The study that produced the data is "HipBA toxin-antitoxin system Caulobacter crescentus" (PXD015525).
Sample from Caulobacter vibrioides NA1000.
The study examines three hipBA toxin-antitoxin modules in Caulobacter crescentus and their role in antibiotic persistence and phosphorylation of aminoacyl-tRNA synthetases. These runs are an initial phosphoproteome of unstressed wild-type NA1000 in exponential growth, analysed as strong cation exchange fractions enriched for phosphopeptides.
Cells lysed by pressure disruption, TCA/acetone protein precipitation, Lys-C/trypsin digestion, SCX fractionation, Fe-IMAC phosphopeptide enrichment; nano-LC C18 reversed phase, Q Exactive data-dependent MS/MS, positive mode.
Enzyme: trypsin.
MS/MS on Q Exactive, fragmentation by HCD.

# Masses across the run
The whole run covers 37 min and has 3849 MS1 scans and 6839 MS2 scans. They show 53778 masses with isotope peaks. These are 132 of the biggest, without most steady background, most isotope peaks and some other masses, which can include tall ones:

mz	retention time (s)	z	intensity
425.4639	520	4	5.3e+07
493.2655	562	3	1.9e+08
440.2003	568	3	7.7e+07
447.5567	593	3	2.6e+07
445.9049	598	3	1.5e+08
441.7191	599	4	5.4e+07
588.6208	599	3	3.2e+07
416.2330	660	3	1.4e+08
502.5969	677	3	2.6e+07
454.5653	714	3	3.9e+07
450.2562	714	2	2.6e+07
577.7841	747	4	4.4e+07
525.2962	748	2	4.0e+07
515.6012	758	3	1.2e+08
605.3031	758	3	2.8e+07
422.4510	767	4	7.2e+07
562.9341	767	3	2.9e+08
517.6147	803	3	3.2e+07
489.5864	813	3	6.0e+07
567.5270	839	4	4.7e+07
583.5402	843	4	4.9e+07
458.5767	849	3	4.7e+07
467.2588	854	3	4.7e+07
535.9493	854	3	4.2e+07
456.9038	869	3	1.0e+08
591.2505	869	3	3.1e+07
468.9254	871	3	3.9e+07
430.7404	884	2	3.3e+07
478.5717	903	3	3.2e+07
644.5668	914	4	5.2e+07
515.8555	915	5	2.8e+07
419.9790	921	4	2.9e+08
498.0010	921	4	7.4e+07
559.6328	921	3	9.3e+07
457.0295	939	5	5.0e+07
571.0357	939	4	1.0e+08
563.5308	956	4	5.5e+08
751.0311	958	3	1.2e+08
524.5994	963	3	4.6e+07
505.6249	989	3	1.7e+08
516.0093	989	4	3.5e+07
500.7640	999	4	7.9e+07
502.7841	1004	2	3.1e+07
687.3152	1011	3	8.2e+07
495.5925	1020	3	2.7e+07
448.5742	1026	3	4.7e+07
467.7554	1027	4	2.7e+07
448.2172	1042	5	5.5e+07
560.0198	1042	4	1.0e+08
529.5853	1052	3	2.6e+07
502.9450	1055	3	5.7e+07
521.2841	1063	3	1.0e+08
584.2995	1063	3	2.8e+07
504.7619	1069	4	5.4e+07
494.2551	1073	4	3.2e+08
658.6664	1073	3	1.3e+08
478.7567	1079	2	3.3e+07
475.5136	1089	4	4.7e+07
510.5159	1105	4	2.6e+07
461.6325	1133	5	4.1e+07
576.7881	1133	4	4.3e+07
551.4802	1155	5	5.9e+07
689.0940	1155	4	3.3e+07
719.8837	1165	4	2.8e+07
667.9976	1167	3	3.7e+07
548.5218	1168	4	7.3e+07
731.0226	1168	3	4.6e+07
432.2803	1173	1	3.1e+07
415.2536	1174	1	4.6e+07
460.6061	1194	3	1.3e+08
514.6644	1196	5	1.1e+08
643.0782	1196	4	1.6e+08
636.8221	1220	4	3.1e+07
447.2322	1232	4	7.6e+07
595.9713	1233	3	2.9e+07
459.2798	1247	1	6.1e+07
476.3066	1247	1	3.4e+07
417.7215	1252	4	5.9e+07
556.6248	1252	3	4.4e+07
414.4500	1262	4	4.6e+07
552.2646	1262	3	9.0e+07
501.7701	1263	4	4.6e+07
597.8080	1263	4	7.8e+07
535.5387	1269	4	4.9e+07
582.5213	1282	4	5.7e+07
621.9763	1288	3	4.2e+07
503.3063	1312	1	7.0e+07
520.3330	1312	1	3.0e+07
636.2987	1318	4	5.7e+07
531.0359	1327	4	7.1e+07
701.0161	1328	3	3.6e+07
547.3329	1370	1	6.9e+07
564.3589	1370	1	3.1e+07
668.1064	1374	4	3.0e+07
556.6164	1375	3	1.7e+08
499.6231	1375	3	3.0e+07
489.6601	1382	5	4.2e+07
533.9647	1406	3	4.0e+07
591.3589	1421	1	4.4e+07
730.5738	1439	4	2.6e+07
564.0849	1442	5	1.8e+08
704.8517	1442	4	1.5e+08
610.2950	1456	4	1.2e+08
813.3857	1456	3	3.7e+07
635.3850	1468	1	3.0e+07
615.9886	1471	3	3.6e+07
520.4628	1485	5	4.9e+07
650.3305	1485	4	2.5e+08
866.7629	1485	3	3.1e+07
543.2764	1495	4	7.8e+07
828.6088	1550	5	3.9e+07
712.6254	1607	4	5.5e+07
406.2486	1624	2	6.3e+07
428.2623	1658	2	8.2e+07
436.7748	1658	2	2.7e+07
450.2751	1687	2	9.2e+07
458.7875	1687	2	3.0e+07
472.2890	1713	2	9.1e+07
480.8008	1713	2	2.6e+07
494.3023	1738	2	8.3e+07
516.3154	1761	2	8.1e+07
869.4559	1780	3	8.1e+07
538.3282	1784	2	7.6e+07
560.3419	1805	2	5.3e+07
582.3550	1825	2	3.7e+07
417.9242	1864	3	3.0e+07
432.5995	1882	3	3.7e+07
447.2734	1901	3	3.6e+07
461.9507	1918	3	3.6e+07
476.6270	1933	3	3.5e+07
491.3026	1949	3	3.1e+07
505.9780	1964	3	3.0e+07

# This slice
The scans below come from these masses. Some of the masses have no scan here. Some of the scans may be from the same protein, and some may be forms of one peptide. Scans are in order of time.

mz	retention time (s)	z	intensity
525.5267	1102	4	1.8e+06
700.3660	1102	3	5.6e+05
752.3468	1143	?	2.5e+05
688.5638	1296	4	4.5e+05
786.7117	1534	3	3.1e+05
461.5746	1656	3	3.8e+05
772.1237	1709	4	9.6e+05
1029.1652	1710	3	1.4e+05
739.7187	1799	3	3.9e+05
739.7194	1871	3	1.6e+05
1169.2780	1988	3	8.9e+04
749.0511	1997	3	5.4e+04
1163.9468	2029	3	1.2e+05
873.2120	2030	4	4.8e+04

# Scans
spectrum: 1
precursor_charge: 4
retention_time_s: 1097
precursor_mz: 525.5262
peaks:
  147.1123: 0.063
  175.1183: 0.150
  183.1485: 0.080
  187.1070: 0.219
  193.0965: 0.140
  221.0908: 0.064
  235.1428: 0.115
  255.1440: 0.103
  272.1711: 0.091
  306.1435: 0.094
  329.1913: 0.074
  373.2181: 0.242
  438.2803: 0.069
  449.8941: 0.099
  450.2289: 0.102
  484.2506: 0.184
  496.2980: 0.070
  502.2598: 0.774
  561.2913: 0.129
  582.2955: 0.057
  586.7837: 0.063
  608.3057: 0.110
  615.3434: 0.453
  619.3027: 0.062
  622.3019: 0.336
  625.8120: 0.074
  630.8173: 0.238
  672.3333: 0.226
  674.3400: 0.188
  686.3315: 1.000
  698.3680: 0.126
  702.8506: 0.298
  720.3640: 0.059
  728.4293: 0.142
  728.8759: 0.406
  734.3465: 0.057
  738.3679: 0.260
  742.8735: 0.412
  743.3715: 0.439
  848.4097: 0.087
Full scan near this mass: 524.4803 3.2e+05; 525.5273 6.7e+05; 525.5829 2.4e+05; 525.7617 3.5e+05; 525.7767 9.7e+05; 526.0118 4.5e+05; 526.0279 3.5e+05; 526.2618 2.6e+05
Rank 1: AREIASDDRTGAQLLETPR
Confidence in the match: very strong, 99%
Other candidates: nothing close
Source protein: Arginine--tRNA ligase (argS, B8H4W0)
Assignments:
- y1, 175.12
- y2, 272.17
- y3, 373.22
- y4, 502.26
- y5, 615.34
- y6, 728.43
- b7, 743.37
- b11^2, 586.78
- b12^2, 622.30
- b13^2, 686.33
- b14^2, 742.87
- y2-17, 255.14
- y4-18, 484.25
- a3, 329.19

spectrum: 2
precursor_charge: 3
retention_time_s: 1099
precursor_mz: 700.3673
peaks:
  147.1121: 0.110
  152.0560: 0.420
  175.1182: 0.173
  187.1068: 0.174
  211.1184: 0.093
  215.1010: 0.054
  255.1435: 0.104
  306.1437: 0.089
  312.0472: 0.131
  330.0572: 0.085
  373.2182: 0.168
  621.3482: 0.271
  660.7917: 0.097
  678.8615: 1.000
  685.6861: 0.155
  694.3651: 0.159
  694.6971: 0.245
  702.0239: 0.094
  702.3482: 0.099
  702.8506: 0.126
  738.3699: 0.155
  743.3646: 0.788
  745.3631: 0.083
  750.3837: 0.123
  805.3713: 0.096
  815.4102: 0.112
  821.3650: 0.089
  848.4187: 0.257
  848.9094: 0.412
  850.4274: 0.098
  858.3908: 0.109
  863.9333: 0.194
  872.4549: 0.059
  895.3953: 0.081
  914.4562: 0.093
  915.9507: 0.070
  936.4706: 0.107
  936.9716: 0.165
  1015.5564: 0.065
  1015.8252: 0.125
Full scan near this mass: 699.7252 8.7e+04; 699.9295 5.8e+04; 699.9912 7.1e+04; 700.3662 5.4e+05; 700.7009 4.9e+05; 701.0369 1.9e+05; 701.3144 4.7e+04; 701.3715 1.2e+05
Same neutral mass as scan 1, at another charge and at about the same time. The peaks in common include scan 1's b7, y1 and y3.
Rank 1: AREIASDDRTGAQLLETPR
Confidence in the match: strong, 90%
Other candidates: nothing close
Source protein: Arginine--tRNA ligase (argS, B8H4W0)
Assignments:
- y1, 175.12
- y3, 373.22
- y11^2, 621.35
- y12^2, 678.86
- y15^2, 815.41
- y17^2, 936.47
- b7, 743.36
- b8, 858.39
- b16^2, 863.93
- b17^2, 914.46
- y2-17, 255.14
- b2-17, 211.12
- p-18^3, 694.37
- p-18^3 iso1, 694.70
- y17^2 iso1, 936.97

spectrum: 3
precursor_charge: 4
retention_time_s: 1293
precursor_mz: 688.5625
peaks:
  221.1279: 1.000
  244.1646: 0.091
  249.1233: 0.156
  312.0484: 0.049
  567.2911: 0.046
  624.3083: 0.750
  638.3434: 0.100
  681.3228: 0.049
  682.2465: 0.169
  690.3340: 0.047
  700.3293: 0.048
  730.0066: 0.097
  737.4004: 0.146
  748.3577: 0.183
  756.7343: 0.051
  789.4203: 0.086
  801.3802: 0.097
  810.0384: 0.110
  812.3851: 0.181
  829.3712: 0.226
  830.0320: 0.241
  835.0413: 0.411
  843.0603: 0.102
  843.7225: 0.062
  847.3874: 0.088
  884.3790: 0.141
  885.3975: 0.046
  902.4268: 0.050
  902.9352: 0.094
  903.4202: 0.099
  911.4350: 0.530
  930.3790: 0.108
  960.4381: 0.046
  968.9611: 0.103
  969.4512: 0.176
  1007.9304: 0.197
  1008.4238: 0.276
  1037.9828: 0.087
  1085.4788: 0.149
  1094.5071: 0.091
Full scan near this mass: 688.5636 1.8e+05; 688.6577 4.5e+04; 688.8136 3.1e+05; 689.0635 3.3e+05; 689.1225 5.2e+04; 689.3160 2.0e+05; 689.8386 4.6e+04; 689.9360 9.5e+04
Rank 1: TFWENHDPTQGMRQGNDIGTQYR
Confidence in the match: strong, 90%
Other candidates: nothing close
Source protein: Peptide methionine sulfoxide reductase MsrA 1 (msrA1, Q9A9I6)
Assignments:
- y4, 567.29
- y5, 624.31
- y6, 737.40
- y13^2, 748.36
- y14^2, 812.39
- y16^2, 911.44
- y17^2, 968.96
- y19^2, 1094.51
- y19^3, 730.01
- y21^3, 835.04
- b2, 249.12
- b7, 930.38
- b17^2, 1007.93
- y16-18^2, 902.43
- y16-17^2, 902.94
- y17-17^2, 960.44
- y19-18^2, 1085.48
- b15-18^2, 884.38
- a2, 221.13
- b17^2 iso1, 1008.42

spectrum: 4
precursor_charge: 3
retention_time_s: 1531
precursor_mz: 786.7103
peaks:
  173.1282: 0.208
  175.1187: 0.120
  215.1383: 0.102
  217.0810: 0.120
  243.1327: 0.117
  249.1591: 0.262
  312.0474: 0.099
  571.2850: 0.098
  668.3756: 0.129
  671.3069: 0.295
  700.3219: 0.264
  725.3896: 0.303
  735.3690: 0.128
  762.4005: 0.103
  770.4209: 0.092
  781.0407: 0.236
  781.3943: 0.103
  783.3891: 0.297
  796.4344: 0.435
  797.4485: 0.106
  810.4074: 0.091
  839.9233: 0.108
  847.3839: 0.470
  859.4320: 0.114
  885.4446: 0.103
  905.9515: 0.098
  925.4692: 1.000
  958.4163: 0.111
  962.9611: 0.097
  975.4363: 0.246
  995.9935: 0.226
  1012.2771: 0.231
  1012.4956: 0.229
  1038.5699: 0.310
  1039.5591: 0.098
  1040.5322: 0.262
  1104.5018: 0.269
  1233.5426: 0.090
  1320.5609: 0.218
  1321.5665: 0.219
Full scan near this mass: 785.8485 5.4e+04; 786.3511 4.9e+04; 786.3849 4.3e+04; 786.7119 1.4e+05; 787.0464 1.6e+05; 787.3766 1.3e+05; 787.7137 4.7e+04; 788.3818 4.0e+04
Rank 1: [Formyl]-LREAGLGAELSEEQFEDTAHK
Confidence in the match: strong, 85%
Other candidates: something else [very weak, 15%]
Source protein: Arginine--tRNA ligase (argS, B8H4W0)
Assignments:
- y5, 571.29
- y6, 700.32
- y7, 847.38
- y8, 975.44
- y9, 1104.50
- y10, 1233.54
- y11, 1320.56
- b6, 668.38
- b7, 725.39
- b8, 796.43
- b9, 925.47
- b10, 1038.57
- y8-17, 958.42
- p-17^3, 781.04
- int. EL-28, 215.14
- int. SE, 217.08
- int. EL, 243.13
- y11 iso1, 1321.57

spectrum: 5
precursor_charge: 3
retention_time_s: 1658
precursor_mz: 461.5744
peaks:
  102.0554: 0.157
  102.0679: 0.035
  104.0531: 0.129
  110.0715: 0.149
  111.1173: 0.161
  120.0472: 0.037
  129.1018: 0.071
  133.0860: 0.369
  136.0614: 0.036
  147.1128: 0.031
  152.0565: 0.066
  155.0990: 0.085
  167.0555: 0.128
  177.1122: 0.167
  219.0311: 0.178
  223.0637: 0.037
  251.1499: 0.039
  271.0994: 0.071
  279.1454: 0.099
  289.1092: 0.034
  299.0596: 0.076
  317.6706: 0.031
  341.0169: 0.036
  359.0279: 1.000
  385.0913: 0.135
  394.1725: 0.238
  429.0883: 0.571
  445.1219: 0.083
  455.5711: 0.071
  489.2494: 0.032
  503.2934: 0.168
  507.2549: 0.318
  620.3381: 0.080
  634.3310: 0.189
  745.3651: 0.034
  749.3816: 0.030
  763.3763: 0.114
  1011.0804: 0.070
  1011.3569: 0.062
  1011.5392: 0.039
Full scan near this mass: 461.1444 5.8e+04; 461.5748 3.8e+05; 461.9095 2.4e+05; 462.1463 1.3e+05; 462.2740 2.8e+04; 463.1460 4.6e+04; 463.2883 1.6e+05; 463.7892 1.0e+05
Rank 1: [Formyl]-LHDLIEMAREK
Confidence in the match: strong, 85%
Other candidates: something else [very weak, 15%]
Source protein: Arginine--tRNA ligase (argS, B8H4W0)
Assignments:
- y1, 147.11
- y4, 503.29
- y5, 634.33
- y5^2, 317.67
- y6, 763.38
- b2, 279.15
- b3, 394.17
- b4, 507.25
- b5, 620.34
- b6, 749.38
- y1-18, 129.10
- y6-18, 745.37
- b4-18, 489.25
- a2, 251.15
- p-18^3, 455.57
- immonium E, 102.06
- immonium M, 104.05
- immonium H, 110.07

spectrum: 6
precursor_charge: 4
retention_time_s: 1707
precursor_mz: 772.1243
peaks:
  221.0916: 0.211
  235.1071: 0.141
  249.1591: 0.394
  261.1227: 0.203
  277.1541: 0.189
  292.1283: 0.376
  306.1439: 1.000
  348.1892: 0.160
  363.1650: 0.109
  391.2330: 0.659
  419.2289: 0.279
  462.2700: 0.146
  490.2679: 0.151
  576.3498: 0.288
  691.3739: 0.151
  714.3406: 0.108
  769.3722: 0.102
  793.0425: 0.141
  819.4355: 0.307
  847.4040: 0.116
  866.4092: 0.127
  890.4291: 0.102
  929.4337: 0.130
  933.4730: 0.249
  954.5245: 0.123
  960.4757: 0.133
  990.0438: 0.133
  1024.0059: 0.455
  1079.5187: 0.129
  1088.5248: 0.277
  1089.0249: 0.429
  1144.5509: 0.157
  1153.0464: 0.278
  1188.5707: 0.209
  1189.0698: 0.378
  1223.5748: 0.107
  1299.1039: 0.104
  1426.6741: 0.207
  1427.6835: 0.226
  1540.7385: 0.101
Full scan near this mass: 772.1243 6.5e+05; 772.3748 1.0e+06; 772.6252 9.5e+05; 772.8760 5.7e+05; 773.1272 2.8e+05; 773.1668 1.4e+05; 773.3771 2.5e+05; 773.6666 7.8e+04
Rank 1: AAYLAGYAEEGALEHIGFGTMNGADGKPFK
Confidence in the match: strong, 90%
Other candidates: nothing close
Source protein: Arginine--tRNA ligase (argS, B8H4W0)
Assignments:
- y3, 391.23
- y5, 576.35
- y6, 691.37
- y8, 819.44
- y9, 933.47
- y14, 1426.67
- y20^2, 1024.01
- y21^2, 1088.52
- y22^2, 1153.05
- y23^2, 1188.57
- b3, 306.14
- b4, 419.23
- b5, 490.27
- y2-17, 277.15
- y21-18^2, 1079.52
- a5, 462.27
- int. GY, 221.09
- int. AY, 235.11
- int. AGY, 292.13
- int. AYL, 348.19
- int. AGYA, 363.17
- y21^2 iso1, 1089.02
- y23^2 iso1, 1189.07
- y14 iso1, 1427.68

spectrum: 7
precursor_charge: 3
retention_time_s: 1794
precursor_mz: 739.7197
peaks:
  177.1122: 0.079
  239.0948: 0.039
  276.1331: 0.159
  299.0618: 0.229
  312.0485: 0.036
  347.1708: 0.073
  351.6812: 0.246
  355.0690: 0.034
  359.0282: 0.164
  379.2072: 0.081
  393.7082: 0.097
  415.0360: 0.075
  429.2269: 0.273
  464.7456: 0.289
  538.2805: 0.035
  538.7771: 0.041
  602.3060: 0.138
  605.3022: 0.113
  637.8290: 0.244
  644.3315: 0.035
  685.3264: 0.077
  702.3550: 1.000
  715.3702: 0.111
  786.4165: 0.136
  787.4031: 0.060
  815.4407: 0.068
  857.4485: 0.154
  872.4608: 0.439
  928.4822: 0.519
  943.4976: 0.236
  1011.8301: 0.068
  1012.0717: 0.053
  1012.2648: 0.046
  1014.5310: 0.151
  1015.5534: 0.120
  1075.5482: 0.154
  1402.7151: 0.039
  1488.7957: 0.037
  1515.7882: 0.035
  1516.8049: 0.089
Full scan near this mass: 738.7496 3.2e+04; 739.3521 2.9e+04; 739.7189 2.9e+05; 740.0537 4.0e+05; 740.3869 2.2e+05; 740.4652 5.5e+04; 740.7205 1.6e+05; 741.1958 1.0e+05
Rank 1: RSLSEAAAAAFQAAGLPPEFGR
Confidence in the match: very strong, 99%
Other candidates: nothing close
Source protein: Arginine--tRNA ligase (argS, B8H4W0)
Assignments:
- y3, 379.21
- y5, 605.30
- y6, 702.36
- y6^2, 351.68
- y7, 815.44
- y8, 872.46
- y9, 943.50
- y10, 1014.53
- y16^2, 787.40
- b6, 644.33
- b7, 715.37
- b8, 786.42
- b8^2, 393.71
- b9, 857.45
- b9^2, 429.23
- b10, 928.48
- b10^2, 464.75
- b11, 1075.55
- b11^2, 538.28
- b12^2, 602.31
- b13^2, 637.83
- b15, 1402.72
- b16, 1515.79
- y6-17, 685.33
- int. FQ, 276.13
- int. AFQ, 347.17
- b11^2 iso1, 538.78

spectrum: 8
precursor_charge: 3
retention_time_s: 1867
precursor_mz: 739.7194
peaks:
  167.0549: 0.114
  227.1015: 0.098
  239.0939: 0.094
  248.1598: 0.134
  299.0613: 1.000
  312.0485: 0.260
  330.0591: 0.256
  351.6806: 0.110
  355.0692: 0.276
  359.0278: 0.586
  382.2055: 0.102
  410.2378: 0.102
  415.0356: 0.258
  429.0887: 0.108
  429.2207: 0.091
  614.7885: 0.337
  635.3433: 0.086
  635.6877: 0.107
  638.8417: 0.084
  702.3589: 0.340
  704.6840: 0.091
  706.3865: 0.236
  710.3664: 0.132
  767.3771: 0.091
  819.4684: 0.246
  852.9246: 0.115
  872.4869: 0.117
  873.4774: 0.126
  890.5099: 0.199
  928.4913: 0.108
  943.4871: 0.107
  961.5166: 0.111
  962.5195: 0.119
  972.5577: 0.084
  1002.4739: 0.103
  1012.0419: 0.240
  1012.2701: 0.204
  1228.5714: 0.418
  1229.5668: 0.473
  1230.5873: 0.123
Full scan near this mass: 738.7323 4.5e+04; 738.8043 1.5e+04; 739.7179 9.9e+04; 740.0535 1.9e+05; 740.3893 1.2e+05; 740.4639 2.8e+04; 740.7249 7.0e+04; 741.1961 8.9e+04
The same precursor as scan 7. Recurring here: scan 7's b9^2, b10, y6, y6^2 and y9.
Rank 1: RSLSEAAAAAFQAAGLPPEFGR
Confidence in the match: weak, 60%
Other candidates: something else [weak, 40%]
Source protein: Arginine--tRNA ligase (argS, B8H4W0), if the peptide is right
Assignments:
- y6, 702.36
- y6^2, 351.68
- y9, 943.49
- b9^2, 429.22
- b10, 928.49

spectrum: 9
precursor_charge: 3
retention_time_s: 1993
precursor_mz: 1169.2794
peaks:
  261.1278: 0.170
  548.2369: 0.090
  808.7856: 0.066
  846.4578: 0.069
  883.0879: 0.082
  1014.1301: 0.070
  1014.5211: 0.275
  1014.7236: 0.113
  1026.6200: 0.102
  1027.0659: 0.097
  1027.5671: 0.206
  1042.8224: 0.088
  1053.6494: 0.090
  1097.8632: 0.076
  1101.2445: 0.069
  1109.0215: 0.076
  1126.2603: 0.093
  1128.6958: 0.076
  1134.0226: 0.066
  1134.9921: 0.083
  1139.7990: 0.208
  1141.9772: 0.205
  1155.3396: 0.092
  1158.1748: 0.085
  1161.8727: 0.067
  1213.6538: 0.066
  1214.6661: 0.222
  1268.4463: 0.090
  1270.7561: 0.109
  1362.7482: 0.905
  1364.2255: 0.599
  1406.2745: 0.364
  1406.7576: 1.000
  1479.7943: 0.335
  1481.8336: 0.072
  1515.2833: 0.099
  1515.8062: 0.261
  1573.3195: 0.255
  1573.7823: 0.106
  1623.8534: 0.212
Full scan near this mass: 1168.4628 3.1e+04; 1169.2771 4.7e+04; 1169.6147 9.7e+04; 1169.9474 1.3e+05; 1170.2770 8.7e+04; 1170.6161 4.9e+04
Rank 1: M[Oxidation]LTDAFSPSNFLISNPAALREVVQTQGQSLVR
Confidence in the match: weak, 60%
Other candidates: something else [weak, 40%]
Source protein: Poly(3-hydroxyalkanoate) polymerase (CCNA_01444, A0A0H3C9D4), if the peptide is right
Assignments:
- y11, 1214.67
- y19^2, 1027.07
- y25^2, 1362.75
- y26^2, 1406.27
- y27^2, 1479.79
- y28^2, 1515.28
- b2, 261.13
- b5, 548.24
- y13-18, 1481.83
- y19^2 iso1, 1027.57

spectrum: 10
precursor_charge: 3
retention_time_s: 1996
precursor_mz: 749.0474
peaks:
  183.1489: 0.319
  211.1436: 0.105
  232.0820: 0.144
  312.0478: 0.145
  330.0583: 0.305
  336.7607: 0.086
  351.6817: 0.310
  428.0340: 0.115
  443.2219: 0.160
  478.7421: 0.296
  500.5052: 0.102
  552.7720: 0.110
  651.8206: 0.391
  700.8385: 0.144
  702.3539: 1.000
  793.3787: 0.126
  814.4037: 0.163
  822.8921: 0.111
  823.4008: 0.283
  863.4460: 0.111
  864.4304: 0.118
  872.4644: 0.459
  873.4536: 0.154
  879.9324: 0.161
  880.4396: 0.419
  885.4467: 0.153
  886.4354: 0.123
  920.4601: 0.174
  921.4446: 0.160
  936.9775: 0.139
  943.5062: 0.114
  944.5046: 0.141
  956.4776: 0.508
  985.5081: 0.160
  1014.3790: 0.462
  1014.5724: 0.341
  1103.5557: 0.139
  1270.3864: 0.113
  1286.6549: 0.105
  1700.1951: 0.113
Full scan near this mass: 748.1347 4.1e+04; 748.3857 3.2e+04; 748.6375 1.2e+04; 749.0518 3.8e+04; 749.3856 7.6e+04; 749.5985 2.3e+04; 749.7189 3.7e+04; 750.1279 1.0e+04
Rank 1: unidentified

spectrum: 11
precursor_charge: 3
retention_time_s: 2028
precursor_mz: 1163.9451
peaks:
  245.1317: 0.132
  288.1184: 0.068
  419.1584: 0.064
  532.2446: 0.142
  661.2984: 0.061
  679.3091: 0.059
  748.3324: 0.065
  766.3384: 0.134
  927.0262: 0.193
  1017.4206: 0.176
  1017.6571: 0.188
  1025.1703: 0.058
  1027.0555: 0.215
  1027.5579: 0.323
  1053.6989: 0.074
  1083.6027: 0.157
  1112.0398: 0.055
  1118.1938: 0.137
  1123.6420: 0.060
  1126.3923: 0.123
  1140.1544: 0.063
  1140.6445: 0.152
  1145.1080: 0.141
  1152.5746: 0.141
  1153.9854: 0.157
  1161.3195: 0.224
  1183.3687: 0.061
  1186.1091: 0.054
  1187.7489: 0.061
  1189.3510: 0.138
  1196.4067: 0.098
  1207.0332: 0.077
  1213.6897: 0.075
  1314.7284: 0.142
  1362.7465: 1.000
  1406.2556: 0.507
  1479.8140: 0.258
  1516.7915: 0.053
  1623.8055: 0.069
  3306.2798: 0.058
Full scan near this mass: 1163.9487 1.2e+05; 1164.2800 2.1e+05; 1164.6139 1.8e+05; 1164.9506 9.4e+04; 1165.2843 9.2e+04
Rank 1: MLTDAFSPSNFLISNPAALREVVQTQGQSLVR
Confidence in the match: strong, 90%
Other candidates: nothing close
Source protein: Poly(3-hydroxyalkanoate) polymerase (CCNA_01444, A0A0H3C9D4)
Assignments:
- y19^2, 1027.06
- y20^2, 1083.60
- y21^2, 1140.15
- y22^2, 1213.69
- y25^2, 1362.75
- y26^2, 1406.26
- y27^2, 1479.81
- b2, 245.13
- b5, 532.24
- b6, 679.31
- b7, 766.34
- b6-18, 661.30
- b7-18, 748.33
- int. TDA, 288.12
- y19^2 iso1, 1027.56

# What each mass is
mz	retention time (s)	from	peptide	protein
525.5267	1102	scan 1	AREIASDDRTGAQLLETPR	argS
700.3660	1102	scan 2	AREIASDDRTGAQLLETPR	argS
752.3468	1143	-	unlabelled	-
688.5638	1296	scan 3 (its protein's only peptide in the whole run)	TFWENHDPTQGMRQGNDIGTQYR	msrA1 (rests on one peptide)
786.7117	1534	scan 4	[Formyl]-LREAGLGAELSEEQFEDTAHK	argS
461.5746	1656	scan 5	[Formyl]-LHDLIEMAREK	argS
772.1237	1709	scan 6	AAYLAGYAEEGALEHIGFGTMNGADGKPFK	argS
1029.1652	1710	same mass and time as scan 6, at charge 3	AAYLAGYAEEGALEHIGFGTMNGADGKPFK	argS
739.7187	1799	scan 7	RSLSEAAAAAFQAAGLPPEFGR	argS
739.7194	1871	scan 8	RSLSEAAAAAFQAAGLPPEFGR (uncertain)	argS, if the peptide is right
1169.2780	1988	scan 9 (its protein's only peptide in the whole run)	M[Oxidation]LTDAFSPSNFLISNPAALREVVQTQGQSLVR (uncertain)	Poly(3-hydroxyalkanoate) polymerase (A0A0H3C9D4), if the peptide is right (rests on one peptide)
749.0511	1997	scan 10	unlabelled	-
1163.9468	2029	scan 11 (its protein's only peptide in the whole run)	MLTDAFSPSNFLISNPAALREVVQTQGQSLVR	Poly(3-hydroxyalkanoate) polymerase (A0A0H3C9D4) (rests on one peptide)
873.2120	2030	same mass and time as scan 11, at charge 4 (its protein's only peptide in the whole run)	MLTDAFSPSNFLISNPAALREVVQTQGQSLVR	Poly(3-hydroxyalkanoate) polymerase (A0A0H3C9D4) (rests on one peptide)

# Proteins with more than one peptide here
- Scans 1, 2, 4, 5, 6 and 7: 5 peptides of Arginine--tRNA ligase (argS, B8H4W0). These scans cover residues 6-27, 96-114, 375-404, 413-423 and 428-448 of its 600 residues. Scan 8 may belong here too.